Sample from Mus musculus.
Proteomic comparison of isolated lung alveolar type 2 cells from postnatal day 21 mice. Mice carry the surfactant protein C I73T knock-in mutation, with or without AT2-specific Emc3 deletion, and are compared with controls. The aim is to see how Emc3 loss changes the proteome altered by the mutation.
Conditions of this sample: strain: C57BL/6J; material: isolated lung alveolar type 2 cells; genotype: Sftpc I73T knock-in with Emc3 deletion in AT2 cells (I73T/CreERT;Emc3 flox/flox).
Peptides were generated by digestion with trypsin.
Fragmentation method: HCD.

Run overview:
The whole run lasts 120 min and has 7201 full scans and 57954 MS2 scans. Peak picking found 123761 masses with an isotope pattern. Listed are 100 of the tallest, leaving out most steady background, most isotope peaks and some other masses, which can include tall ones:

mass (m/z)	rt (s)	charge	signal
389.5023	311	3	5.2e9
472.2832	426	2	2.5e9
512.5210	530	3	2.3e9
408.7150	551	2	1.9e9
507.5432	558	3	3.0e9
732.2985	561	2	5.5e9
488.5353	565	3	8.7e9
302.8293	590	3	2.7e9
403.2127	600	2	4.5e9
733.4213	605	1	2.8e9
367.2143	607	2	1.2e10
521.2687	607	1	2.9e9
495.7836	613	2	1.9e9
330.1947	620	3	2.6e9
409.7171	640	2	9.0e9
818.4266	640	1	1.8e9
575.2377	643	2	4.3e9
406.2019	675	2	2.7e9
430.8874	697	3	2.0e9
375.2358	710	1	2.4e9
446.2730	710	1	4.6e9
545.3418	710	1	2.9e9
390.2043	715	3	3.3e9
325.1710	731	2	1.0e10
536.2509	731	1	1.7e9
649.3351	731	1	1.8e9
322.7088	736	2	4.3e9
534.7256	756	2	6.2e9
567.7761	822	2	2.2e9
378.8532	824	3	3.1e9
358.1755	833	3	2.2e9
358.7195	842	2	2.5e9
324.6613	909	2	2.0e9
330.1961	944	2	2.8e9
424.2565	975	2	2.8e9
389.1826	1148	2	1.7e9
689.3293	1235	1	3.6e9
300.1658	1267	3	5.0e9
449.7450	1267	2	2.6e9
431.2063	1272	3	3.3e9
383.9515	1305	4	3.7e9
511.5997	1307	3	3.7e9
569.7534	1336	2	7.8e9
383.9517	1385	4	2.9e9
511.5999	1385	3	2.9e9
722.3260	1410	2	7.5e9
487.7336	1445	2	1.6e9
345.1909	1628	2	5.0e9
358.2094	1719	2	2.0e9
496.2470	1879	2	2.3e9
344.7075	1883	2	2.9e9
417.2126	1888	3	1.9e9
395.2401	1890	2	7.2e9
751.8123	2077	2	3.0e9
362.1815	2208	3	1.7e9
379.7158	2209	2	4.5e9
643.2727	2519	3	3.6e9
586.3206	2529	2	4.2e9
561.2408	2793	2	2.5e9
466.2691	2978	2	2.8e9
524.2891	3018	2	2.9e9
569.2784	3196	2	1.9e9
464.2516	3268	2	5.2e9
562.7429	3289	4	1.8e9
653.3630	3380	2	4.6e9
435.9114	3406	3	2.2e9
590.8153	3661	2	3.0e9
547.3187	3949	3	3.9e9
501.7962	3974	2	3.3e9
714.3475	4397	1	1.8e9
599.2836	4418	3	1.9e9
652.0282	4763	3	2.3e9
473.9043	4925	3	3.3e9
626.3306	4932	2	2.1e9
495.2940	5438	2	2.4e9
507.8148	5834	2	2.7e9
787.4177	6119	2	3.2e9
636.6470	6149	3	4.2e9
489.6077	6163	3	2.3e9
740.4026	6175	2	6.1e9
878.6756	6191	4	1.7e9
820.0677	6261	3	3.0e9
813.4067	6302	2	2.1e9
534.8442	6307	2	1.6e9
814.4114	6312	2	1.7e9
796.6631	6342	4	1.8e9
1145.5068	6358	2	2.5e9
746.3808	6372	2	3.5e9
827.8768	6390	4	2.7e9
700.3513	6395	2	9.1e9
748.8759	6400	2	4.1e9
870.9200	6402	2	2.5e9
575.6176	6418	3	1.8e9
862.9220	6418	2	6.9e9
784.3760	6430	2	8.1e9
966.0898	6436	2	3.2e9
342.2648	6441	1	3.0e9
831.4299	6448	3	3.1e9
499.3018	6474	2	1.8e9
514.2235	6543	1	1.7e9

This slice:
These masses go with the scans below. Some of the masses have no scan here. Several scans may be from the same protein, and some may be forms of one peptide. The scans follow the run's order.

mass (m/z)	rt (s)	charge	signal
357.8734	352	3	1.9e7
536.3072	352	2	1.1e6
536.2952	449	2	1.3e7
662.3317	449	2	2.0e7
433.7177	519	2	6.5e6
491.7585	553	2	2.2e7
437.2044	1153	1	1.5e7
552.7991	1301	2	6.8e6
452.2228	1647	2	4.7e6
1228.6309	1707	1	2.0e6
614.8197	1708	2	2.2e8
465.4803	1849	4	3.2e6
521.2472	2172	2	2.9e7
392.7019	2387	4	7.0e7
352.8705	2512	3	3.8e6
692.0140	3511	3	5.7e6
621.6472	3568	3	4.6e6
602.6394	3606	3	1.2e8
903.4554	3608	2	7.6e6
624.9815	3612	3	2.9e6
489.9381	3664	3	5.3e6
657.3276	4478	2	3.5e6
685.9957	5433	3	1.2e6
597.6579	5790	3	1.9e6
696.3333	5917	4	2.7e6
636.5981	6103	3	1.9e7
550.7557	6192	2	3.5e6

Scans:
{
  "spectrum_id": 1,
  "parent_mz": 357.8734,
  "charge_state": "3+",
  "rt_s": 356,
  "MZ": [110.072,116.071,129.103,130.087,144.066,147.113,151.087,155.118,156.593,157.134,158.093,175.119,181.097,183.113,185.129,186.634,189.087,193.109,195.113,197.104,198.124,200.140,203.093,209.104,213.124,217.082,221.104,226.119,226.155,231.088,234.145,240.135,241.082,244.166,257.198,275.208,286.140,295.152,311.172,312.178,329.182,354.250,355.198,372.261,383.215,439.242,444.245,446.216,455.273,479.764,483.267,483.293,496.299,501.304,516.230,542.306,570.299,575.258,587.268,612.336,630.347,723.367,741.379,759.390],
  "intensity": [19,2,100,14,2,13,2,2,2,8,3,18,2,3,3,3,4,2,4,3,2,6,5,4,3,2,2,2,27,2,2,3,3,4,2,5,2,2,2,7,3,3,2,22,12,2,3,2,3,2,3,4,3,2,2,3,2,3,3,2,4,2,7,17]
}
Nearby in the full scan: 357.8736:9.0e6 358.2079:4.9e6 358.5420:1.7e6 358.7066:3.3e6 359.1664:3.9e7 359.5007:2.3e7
ID: LAKEEEPKK (0.99)
Source protein: MICOS complex subunit Mic27 (Apool, Q78IK4)
Interpreted peaks:
ion	m/z
y1-H2O	129.103
y1-NH3	130.087
y1	147.113
a2	157.134
b2	185.129
y3++	186.634
b4-NH3++	213.124
y2-H2O	257.198
y2	275.208
AKE-H2O internal	311.172
AKE internal	329.182
y3-H2O	354.250
EPK internal	355.198
y3	372.261
y7++	444.245
y8++	479.764
y4-H2O	483.293
y4	501.304
KEEE internal	516.230
y5-H2O	612.336
y5	630.347
y6-H2O	741.379
y6	759.390

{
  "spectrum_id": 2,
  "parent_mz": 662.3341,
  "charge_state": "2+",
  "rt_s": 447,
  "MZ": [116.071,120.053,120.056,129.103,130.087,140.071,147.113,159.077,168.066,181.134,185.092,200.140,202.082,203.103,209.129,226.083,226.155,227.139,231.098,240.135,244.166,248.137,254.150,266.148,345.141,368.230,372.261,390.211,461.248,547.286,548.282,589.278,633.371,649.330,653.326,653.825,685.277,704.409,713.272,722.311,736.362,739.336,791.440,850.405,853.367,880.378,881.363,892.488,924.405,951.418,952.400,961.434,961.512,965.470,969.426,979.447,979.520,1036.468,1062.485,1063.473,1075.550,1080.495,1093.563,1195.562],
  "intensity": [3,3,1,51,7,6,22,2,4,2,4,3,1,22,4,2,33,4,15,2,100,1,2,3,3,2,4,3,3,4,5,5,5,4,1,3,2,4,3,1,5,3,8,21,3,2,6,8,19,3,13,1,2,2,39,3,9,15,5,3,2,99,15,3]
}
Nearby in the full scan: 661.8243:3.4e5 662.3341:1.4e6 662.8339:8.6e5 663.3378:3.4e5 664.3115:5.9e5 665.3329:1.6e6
ID: no confident match

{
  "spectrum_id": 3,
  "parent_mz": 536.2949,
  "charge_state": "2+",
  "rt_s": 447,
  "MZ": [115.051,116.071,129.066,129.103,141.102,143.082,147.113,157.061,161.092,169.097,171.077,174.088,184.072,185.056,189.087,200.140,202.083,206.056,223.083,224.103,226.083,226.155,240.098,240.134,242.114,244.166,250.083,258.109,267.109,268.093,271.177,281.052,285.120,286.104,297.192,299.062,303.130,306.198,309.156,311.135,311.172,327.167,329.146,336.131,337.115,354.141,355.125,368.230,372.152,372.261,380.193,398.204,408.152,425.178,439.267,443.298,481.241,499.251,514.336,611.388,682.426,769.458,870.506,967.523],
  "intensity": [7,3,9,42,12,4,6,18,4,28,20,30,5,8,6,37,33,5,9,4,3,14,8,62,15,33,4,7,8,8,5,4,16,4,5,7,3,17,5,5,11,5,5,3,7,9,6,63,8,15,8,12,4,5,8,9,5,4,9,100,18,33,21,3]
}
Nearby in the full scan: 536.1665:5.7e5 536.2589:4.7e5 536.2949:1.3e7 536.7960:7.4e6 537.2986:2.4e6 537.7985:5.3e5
ID: NSTSAPAAKPK (0.99)
Source protein: Histone H1.0 (H1-0, P10922)
Interpreted peaks:
ion	m/z
y1-H2O	129.103
AP-CO internal	141.102
AA internal	143.082
y1	147.113
ST-CO internal	161.092
AP internal	169.097
ST-H2O internal	171.077
a2	174.088
b2-H2O	184.072
b2-NH3	185.056
ST internal	189.087
AK internal	200.140
b2	202.083
y2-H2O	226.155
APA internal	240.134
y2	244.166
AAK internal	271.177
b3-H2O	285.120
b3-NH3	286.104
AKP internal	297.192
b3	303.130
y6++	306.198
APAA internal	311.172
SAPA internal	327.167
PAAK internal	368.230
b4-H2O	372.152
y3	372.261
y4	443.298
y5	514.336
y6	611.388
y7	682.426
y8	769.458
y9	870.506

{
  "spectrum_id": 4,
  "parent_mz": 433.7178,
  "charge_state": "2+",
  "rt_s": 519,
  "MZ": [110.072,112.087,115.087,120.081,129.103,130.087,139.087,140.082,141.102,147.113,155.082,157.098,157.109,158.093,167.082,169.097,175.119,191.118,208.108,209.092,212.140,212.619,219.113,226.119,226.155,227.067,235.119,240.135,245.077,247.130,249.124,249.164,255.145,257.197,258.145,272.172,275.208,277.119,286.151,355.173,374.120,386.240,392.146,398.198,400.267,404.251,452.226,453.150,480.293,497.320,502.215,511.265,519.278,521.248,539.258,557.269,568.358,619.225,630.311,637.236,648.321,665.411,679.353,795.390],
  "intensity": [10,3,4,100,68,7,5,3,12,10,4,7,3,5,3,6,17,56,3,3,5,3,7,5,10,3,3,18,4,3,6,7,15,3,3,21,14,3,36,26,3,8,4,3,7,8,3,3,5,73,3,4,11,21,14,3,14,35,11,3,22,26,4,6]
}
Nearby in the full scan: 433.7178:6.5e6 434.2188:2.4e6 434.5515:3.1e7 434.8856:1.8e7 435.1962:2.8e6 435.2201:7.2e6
ID: AFEDEKK (0.99)
Source protein: Proliferation-associated protein 2G4 (Pa2g4, P50580)
Interpreted peaks:
ion	m/z
immonium F	120.081
y1-H2O	129.103
y1-NH3	130.087
y1	147.113
a2	191.118
b2	219.113
y2-H2O	257.197
y2	275.208
EDE internal	374.120
y3-H2O	386.240
FED internal	392.146
y6++	398.198
y3	404.251
EDEK internal	502.215
y4	519.278
y5-H2O	630.311
y5	648.321
y6	795.390

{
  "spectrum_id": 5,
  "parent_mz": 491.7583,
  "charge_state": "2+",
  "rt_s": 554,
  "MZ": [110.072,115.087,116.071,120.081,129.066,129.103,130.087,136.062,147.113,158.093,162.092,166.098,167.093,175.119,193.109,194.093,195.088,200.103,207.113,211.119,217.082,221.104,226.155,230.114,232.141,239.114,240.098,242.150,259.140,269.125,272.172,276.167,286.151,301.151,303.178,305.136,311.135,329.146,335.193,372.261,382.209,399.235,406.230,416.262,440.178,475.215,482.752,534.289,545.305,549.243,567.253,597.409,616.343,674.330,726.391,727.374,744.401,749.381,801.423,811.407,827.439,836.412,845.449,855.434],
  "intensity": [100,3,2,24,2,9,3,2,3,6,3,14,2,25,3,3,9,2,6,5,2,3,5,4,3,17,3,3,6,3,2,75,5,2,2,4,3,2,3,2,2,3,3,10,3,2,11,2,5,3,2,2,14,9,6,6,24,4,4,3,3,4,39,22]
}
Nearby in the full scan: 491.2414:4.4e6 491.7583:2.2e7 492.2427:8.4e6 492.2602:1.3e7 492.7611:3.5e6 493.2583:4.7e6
ID: HTQAELQR (0.99)
Source protein: Laminin subunit beta-2 (Lamb2, Q61292)
Interpreted peaks:
ion	m/z
immonium H	110.072
y1-NH3	158.093
y1	175.119
QA internal	200.103
a2	211.119
b2-H2O	221.104
TQ internal	230.114
b2	239.114
LQ internal	242.150
y2-NH3	286.151
TQA internal	301.151
y2	303.178
QAE-H2O internal	311.135
QAE internal	329.146
y3-NH3	399.235
y3	416.262
precursor-H2O++	482.752
y4	545.305
b5-H2O	549.243
b5	567.253
y5	616.343
y6-H2O	726.391
y6-NH3	727.374
y6	744.401
y7-H2O	827.439
y7	845.449

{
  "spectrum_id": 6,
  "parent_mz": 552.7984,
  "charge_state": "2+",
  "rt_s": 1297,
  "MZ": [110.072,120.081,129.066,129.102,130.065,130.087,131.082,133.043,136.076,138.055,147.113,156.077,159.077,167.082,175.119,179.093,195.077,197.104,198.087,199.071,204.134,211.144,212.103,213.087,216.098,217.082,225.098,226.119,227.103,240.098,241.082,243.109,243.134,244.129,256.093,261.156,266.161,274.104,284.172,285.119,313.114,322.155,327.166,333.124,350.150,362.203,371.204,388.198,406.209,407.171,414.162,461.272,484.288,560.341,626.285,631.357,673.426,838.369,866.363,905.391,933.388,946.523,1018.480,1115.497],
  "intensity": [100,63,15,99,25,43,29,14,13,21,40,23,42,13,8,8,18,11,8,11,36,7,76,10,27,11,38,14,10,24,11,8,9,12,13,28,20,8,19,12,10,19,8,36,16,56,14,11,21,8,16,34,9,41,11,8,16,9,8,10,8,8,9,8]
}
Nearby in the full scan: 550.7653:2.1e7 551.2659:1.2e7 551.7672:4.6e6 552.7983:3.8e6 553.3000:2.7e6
ID: TGGSEIVVTNK (0.99)
Source protein: E3 ubiquitin-protein ligase NEDD4 (Nedd4, P46935)
Interpreted peaks:
ion	m/z
y1-H2O	129.102
y1-NH3	130.087
a2	131.082
y1	147.113
b2	159.077
b3-H2O	198.087
b3	216.098
y2-NH3	244.129
GSE-H2O internal	256.093
y2	261.156
GSE internal	274.104
b4-H2O	285.119
y3	362.203
b5-H2O	414.162
y4	461.272
y5	560.341
y6	673.426
y9	946.523

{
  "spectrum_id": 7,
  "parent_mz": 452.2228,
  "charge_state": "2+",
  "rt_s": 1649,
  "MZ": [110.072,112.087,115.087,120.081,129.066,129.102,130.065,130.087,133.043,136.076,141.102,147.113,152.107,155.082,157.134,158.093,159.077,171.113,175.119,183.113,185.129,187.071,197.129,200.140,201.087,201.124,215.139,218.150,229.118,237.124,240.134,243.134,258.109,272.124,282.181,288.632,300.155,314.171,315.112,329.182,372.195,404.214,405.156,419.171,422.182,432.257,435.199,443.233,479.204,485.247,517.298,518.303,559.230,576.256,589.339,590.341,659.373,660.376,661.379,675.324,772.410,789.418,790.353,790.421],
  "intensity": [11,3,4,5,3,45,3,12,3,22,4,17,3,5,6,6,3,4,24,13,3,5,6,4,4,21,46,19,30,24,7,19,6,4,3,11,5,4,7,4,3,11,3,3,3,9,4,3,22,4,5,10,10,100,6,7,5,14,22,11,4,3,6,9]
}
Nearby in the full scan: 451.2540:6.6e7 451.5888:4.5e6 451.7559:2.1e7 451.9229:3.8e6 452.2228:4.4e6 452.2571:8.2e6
ID: LDVPGC(+57.02)SR (0.99)
Source protein: Laminin subunit beta-2 (Lamb2, Q61292)
Interpreted peaks:
ion	m/z
immonium R-NH3	112.087
immonium C(cam)	133.043
y1-NH3	158.093
y1	175.119
a2	201.124
b2	229.118
y5++	288.632
PGC(+57.02) internal	315.112
y3-NH3	405.156
y3	422.182
y4	479.204
y5-NH3	559.230
y5	576.256
y6	675.324
y7	790.353

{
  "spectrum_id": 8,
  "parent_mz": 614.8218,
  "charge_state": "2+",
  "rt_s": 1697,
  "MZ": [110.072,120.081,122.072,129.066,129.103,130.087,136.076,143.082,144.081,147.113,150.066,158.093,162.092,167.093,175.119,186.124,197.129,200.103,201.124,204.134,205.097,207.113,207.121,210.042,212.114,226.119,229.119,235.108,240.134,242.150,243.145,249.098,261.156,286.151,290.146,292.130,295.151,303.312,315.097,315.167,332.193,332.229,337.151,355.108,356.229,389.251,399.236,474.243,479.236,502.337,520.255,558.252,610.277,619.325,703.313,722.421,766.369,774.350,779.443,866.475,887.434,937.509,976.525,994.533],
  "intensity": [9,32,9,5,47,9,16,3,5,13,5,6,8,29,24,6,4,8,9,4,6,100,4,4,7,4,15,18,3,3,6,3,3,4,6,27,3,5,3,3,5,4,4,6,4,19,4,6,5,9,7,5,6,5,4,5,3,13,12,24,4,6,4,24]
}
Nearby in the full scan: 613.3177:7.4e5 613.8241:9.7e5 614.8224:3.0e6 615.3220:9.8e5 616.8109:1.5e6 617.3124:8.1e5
ID: SFGASGGYIGGKK (0.98)
Source protein: Serine palmitoyltransferase 2 (Sptlc2, P97363)
Interpreted peaks:
ion	m/z
immonium F	120.081
GA internal	129.066
y1-H2O	129.103
y1-NH3	130.087
immonium Y	136.076
y1	147.113
GK internal	186.124
FG internal	205.097
a2	207.113
b2	235.108
GGK internal	243.145
b3	292.130
y3	332.229
IGGK internal	356.229
y4	389.251
y5	502.337
y7	722.421
y8	779.443
y9	866.475
y10	937.509
y11-H2O	976.525
y11	994.533

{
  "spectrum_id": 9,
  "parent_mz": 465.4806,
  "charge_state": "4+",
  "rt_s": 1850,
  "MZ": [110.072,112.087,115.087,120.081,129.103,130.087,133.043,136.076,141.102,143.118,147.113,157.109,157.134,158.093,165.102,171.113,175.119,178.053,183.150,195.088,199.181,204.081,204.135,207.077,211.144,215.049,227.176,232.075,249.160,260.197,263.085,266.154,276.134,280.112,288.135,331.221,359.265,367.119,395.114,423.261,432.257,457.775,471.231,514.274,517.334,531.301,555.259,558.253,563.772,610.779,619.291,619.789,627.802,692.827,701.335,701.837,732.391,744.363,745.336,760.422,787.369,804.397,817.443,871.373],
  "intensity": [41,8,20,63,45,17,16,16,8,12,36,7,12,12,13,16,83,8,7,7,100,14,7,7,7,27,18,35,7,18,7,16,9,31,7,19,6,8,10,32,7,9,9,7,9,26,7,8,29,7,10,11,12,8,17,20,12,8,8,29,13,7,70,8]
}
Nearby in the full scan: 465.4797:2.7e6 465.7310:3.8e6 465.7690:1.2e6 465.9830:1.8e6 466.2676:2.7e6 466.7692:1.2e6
ID: LIAC(+57.02)FQGQHGTDAERR (0.99)
Source protein: Rho GTPase-activating protein 17 (Arhgap17, Q3UIA2)
Interpreted peaks:
ion	m/z
immonium H	110.072
immonium R-NH3	112.087
immonium F	120.081
immonium C(cam)	133.043
y1-H2O	157.109
y1-NH3	158.093
y1	175.119
HG internal	195.088
a2	199.181
AC(+57.02)-CO internal	204.081
b2	227.176
AC(+57.02) internal	232.075
y4++	266.154
FQ internal	276.134
y2	331.221
y8++	471.231
y4-NH3	514.274
y4	531.301
y10-NH3++	555.259
y10++	563.772
y11-NH3++	619.291
y11-NH3++ 13C	619.789
y11++	627.802
y12-NH3++	692.827
y12++	701.335
y12++ 13C	701.837
y7-NH3	787.369
y7	804.397

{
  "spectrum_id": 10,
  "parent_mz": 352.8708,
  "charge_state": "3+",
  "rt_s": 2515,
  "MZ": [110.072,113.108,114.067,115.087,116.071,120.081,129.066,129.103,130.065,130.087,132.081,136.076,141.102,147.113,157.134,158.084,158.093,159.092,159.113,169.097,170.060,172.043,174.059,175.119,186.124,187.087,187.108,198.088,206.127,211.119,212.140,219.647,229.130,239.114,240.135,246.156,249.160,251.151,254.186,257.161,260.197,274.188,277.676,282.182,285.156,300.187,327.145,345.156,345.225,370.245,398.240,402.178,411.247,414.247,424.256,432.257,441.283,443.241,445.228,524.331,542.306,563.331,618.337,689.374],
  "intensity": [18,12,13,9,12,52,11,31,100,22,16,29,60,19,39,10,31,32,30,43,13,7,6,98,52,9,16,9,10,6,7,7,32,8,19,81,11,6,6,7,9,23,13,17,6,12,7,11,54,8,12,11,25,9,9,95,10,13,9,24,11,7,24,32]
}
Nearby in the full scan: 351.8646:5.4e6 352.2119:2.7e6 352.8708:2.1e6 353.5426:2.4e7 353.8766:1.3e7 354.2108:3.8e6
ID: QQYILHVR (0.99)
Source protein: Cadherin-1 (Cdh1, P09803)
Interpreted peaks:
ion	m/z
immonium H	110.072
immonium Y	136.076
y1-NH3	158.093
y1	175.119
y3++	206.127
a2	229.130
b2-H2O	239.114
y2-NH3	257.161
y2	274.188
b3-H2O	402.178
y3	411.247
y4	524.331

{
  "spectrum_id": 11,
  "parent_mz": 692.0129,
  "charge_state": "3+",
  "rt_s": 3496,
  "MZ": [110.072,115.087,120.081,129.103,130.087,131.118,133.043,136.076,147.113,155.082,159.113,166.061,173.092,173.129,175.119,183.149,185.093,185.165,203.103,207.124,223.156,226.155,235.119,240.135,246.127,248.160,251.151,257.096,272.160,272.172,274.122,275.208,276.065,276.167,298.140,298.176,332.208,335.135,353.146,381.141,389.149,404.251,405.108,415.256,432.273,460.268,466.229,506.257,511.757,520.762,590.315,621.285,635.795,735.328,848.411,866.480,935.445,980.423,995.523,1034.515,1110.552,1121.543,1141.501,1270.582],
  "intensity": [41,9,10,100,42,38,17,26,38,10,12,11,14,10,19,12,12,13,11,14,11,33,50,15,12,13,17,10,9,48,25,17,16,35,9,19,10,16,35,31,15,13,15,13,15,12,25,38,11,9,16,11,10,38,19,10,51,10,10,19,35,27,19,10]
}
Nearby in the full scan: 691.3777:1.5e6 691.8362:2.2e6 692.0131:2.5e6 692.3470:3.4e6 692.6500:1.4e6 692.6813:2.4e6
ID: (-17.03)-QDGPLPKPHSVSLNDTETR (0.99)
Source protein: Vesicle-associated membrane protein-associated protein A (Vapa, Q9WV55)
Interpreted peaks:
ion	m/z
immonium H	110.072
y1	175.119
y2	276.167
a4	353.146
b4	381.141
PKPH internal	460.268
y4	506.257
b10-H2O++	511.757
b10++	520.762
y5	621.285
y6	735.328
y7	848.411
y8	935.445
y9	1034.515
y10	1121.543

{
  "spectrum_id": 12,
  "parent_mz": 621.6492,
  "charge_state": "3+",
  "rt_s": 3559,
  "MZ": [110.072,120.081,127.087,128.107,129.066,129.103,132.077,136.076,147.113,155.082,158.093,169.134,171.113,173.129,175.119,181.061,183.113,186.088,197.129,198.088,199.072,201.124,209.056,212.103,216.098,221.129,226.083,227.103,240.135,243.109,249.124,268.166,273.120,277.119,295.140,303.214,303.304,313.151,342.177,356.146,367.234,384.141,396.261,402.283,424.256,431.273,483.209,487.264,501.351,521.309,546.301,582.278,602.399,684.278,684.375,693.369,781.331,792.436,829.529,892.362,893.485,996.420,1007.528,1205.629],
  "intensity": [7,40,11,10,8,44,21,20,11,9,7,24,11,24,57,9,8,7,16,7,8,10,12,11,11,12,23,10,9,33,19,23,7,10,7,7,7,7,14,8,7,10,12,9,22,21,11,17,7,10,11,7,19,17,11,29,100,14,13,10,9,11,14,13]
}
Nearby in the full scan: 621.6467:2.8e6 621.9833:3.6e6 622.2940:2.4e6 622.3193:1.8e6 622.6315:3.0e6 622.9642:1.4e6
ID: NQVAMNPTNTVFDAK(+57.02)R (0.60)
Source protein: Heat shock cognate 71 kDa protein (Hspa8, P63017), if the peptide is right
Interpreted peaks:
ion	m/z
immonium F	120.081
y1-NH3	158.093
y1	175.119
b2-NH3	226.083
b2	243.109
NPT-H2O internal	295.140
NPT internal	313.151
b3	342.177
y3	431.273
y4	546.301
y5	693.369
y6	792.436
y7	893.485
y8	1007.528
y10	1205.629

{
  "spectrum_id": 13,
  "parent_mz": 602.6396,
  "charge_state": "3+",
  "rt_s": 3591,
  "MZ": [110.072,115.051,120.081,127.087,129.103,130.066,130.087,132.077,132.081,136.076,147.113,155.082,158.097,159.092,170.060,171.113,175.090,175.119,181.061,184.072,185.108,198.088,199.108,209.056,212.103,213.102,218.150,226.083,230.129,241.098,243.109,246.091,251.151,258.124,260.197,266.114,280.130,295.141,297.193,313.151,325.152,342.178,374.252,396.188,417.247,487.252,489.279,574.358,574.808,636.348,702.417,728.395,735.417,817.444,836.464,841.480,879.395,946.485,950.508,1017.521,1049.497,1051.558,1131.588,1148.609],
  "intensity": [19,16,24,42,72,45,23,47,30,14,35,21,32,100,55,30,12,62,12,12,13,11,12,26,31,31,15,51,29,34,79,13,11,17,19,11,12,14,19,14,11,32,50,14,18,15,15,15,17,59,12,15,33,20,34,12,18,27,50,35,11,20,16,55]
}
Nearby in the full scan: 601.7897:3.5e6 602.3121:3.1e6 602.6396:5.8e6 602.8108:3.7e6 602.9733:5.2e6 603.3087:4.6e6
ID: NQVAMNPTNTVFDAKR (0.99)
Source protein: Heat shock cognate 71 kDa protein (Hspa8, P63017)
Interpreted peaks:
ion	m/z
immonium F	120.081
y1	175.119
b2-NH3	226.083
b2	243.109
NPT-H2O internal	295.141
NPT internal	313.151
b3-NH3	325.152
b3	342.178
y3	374.252
b4-NH3	396.188
y4	489.279
y10++	574.808
y5	636.348
y6	735.417
y7	836.464
y8	950.508
y9	1051.558
y10-NH3	1131.588
y10	1148.609

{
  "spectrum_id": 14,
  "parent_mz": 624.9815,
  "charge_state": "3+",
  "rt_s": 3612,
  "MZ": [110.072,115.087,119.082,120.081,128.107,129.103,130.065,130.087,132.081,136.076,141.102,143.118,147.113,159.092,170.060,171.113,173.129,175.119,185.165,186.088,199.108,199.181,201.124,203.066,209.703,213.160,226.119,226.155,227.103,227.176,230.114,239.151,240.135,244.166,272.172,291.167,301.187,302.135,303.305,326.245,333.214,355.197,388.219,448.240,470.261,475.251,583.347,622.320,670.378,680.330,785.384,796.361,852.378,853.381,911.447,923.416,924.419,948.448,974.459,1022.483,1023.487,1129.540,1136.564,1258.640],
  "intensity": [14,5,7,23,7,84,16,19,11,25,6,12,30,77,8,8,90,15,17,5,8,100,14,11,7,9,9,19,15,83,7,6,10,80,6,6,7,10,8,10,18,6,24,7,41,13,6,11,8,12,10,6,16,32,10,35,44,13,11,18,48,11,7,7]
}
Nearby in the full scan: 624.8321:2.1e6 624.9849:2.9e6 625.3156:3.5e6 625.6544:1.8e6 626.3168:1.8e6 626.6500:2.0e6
ID: SLWTQKSENESLPEPK (0.90)
Source protein: MICOS complex subunit Mic27 (Apool, Q78IK4)
Interpreted peaks:
ion	m/z
y1-H2O	129.103
y1-NH3	130.087
y1	147.113
immonium W	159.092
a2	173.129
b2	201.124
y2-H2O	226.155
y2	244.166
y3-H2O	355.197
y4	470.261
y5	583.347
y6	670.378
y10	1129.540

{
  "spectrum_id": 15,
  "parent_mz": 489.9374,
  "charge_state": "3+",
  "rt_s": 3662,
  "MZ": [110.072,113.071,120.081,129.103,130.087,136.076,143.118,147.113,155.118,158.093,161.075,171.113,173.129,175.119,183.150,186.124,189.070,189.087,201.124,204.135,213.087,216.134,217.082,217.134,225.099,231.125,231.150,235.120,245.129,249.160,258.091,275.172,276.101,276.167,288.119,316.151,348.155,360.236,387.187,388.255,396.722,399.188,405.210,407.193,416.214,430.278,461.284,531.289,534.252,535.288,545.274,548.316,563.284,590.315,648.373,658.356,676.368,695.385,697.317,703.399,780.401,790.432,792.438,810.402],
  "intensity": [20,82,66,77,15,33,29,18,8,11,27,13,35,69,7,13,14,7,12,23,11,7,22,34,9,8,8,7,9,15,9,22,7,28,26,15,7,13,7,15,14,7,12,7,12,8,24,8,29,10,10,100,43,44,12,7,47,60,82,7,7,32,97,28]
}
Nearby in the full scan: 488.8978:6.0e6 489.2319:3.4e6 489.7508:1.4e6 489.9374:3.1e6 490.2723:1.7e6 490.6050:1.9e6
ID: KSEAFLPFSTGKR (0.99)
Source protein: Cytochrome P450 (Cyp2b13, A6H6J2)
Interpreted peaks:
ion	m/z
immonium F	120.081
y1-NH3	158.093
y1	175.119
b2	216.134
SEA internal	288.119
EAF internal	348.155
y3	360.236
y7++	396.722
b4-NH3	399.188
b4	416.214
y4	461.284
y5-NH3	531.289
a5	535.288
b5-H2O	545.274
y5	548.316
b5	563.284
a6	648.373
b6-H2O	658.356
b6	676.368
y6	695.385
y7	792.438
Another precursor seems to contribute: GMSISDLAGK (2+, m/z 489.75): y1 147.113, b2 189.070, y2 204.135, y3 275.172, b3 276.101, y4 388.255, y6 590.315, y7 703.399, y8 790.432

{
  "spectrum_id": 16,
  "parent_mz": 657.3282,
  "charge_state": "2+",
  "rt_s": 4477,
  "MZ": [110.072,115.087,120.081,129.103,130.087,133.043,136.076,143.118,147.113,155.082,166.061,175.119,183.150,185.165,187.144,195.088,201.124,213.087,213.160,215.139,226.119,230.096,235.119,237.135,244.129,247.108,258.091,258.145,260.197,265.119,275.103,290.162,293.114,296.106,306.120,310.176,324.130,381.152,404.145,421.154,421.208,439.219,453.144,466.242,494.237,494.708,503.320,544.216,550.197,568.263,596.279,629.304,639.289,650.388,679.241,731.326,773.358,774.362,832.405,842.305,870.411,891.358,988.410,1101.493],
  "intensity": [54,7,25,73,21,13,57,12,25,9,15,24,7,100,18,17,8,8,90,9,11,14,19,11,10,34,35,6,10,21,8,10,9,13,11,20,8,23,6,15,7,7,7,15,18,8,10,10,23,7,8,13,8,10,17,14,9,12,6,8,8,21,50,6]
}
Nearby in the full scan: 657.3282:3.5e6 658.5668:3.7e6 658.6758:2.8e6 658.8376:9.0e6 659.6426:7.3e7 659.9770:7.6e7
ID: VLIPC(+57.02)YEEYK (0.99)
Source protein: Integrin alpha-9 (Itga9, B8JK39)
Interpreted peaks:
ion	m/z
y1-H2O	129.103
y1-NH3	130.087
immonium C(cam)	133.043
immonium Y	136.076
y1	147.113
a2	185.165
b2	213.160
y2	310.176
PC(+57.02)Y internal	421.154
y3-H2O	421.208
y3	439.219
C(+57.02)YE internal	453.144
y7++	494.708
PC(+57.02)YE internal	550.197
y4	568.263
PC(+57.02)YEE internal	679.241
y5	731.326
PC(+57.02)YEEY internal	842.305
y6	891.358
y7	988.410
y8	1101.493

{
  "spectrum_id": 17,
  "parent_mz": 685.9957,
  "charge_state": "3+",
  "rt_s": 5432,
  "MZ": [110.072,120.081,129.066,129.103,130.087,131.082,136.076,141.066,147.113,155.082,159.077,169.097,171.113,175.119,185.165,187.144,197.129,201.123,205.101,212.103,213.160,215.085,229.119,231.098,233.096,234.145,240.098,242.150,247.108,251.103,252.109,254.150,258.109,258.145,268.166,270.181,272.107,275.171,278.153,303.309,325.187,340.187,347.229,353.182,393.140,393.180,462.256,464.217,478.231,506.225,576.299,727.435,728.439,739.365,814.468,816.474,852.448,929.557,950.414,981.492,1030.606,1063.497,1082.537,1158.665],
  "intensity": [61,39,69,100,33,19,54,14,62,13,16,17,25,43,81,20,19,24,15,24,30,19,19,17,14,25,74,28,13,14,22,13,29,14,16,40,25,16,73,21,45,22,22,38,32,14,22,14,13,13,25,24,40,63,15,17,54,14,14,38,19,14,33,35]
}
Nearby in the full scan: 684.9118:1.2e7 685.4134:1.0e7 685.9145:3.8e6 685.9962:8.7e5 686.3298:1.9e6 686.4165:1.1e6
ID: EQLASVNHNIEEVEADMK (0.90)
Source protein: Coiled-coil domain-containing protein 22 (Ccdc22, Q9JIG7)
Interpreted peaks:
ion	m/z
immonium H	110.072
y1-H2O	129.103
y1-NH3	130.087
y1	147.113
b2-H2O	240.098
b2	258.109
ASV internal	258.145
y2	278.153
b3-H2O	353.182
y3	393.180
y4	464.217
y8	950.414
y9	1063.497

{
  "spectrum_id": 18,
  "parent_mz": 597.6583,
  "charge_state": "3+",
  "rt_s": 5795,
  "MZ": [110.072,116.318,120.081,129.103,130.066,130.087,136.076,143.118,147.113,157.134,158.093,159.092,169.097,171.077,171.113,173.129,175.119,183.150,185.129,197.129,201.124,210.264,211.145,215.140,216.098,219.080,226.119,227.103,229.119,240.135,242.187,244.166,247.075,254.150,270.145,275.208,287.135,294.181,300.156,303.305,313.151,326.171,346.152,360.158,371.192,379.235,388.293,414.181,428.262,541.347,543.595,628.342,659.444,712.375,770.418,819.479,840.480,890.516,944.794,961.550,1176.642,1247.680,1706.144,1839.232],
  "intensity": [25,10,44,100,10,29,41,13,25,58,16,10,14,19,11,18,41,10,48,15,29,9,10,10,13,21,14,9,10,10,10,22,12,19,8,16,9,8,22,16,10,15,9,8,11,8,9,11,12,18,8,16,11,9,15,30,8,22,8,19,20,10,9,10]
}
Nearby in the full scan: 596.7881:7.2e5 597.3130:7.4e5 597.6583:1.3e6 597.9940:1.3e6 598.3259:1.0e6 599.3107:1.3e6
ID: LALDMATNAAC(+57.02)ASLLKK (0.99)
Source protein: Osteoclast-stimulating factor 1 (Ostf1, Q62422)
Interpreted peaks:
ion	m/z
y1-H2O	129.103
y1-NH3	130.087
y1	147.113
a2	157.134
b2	185.129
y2	275.208
ATN internal	287.135
ALD internal	300.156
LDM internal	360.158
y3	388.293
y6	659.444
y7	819.479
y8	890.516
y9	961.550
y11	1176.642
y12	1247.680

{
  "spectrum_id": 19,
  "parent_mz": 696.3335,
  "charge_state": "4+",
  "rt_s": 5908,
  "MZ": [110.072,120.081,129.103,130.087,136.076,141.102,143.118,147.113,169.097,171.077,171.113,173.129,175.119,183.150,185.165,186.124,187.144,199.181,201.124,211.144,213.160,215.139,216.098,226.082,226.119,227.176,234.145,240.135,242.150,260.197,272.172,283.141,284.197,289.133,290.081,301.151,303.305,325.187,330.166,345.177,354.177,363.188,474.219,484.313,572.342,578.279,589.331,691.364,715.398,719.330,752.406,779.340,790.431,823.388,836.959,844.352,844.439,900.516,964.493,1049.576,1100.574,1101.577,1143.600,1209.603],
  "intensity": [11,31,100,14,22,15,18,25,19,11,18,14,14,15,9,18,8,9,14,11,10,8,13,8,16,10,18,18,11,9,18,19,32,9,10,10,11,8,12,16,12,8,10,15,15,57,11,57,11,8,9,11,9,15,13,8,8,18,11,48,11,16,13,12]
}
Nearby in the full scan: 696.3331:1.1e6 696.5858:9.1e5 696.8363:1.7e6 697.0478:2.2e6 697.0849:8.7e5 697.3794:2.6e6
ID: GSNTC(+57.02)ELVFEDC(+57.02)KVPAANVLSQESK (0.90)
Source protein: Isovaleryl-CoA dehydrogenase, mitochondrial (Ivd, Q9JHI5)
Interpreted peaks:
ion	m/z
immonium F	120.081
y1-H2O	129.103
y1-NH3	130.087
y1	147.113
y2	234.145
PAA internal	240.135
y3-H2O	345.177
PAAN internal	354.177
y3	363.188
y4-NH3	474.219
y5	578.279
y6	691.364
y7	790.431
b8-NH3	844.352
y11	1143.600
Another precursor seems to contribute: AVLLLQNQC(+57.02)PSITEHIPR (3+, m/z 697.05): b2 171.113, y1 175.119, y2 272.172, b3 284.197, y6 752.406, y9 1049.576, y10 1209.603

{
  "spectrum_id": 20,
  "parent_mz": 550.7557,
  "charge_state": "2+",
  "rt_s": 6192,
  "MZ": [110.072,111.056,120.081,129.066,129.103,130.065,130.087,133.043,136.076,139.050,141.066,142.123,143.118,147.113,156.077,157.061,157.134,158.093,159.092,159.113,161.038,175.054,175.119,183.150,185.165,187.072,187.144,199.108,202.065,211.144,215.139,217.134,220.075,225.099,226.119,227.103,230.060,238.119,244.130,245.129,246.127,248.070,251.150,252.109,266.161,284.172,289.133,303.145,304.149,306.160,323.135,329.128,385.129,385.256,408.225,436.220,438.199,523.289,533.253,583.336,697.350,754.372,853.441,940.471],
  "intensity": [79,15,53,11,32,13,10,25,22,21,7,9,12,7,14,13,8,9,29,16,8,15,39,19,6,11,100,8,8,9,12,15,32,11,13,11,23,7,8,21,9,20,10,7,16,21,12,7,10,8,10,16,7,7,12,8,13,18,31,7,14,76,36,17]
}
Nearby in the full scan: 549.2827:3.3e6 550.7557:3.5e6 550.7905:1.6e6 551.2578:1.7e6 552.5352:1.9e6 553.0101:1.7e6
ID: C(+57.02)SVGFPFMR (0.99)
Source protein: Integrin alpha-9 (Itga9, B8JK39)
Interpreted peaks:
ion	m/z
immonium F	120.081
a1	133.043
y1-NH3	158.093
y1	175.119
a2	220.075
SVG-H2O internal	226.119
b2-H2O	230.060
SVG internal	244.130
b2	248.070
y2-NH3	289.133
y2	306.160
b3-H2O	329.128
y4-NH3	533.253
y5	697.350
y6	754.372
y7	853.441
y8	940.471

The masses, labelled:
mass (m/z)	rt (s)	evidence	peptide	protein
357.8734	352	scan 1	LAKEEEPKK	Apool
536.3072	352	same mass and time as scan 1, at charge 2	LAKEEEPKK	Apool
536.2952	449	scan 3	NSTSAPAAKPK	H1-0
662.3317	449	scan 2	unlabelled	-
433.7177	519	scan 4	AFEDEKK	Pa2g4
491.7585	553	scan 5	HTQAELQR	Lamb2
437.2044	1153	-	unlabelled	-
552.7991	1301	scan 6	TGGSEIVVTNK	Nedd4
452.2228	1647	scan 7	LDVPGC(+57.02)SR	Lamb2
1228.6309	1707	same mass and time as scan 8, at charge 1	SFGASGGYIGGKK	Sptlc2
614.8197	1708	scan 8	SFGASGGYIGGKK	Sptlc2
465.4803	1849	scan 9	LIAC(+57.02)FQGQHGTDAERR	Arhgap17
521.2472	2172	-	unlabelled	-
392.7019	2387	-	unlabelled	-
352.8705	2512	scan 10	QQYILHVR	Cdh1
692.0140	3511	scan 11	(-17.03)-QDGPLPKPHSVSLNDTETR	Vapa
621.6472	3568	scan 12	NQVAMNPTNTVFDAK(+57.02)R (uncertain)	Hspa8, if the peptide is right
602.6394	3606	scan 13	NQVAMNPTNTVFDAKR	Hspa8
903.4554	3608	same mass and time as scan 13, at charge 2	NQVAMNPTNTVFDAKR	Hspa8
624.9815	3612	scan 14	SLWTQKSENESLPEPK	Apool
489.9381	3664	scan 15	KSEAFLPFSTGKR	Cyp2b13
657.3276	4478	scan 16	VLIPC(+57.02)YEEYK	Itga9
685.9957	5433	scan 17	EQLASVNHNIEEVEADMK	Ccdc22
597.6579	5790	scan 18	LALDMATNAAC(+57.02)ASLLKK	Ostf1
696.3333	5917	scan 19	GSNTC(+57.02)ELVFEDC(+57.02)KVPAANVLSQESK	Ivd
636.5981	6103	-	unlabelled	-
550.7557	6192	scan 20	C(+57.02)SVGFPFMR	Itga9

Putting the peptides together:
- Scans 1 and 14: 2 peptides of MICOS complex subunit Mic27 (Apool, Q78IK4). These scans cover residues 25-33 and 181-196 of its 265 residues.
- Scans 5 and 7: 2 peptides of Laminin subunit beta-2 (Lamb2, Q61292). These scans cover residues 40-47 and 1459-1466 of its 1799 residues.
- Scans 16 and 20: 2 peptides of Integrin alpha-9 (Itga9, B8JK39). These scans cover residues 176-185 and 707-715 of its 1036 residues.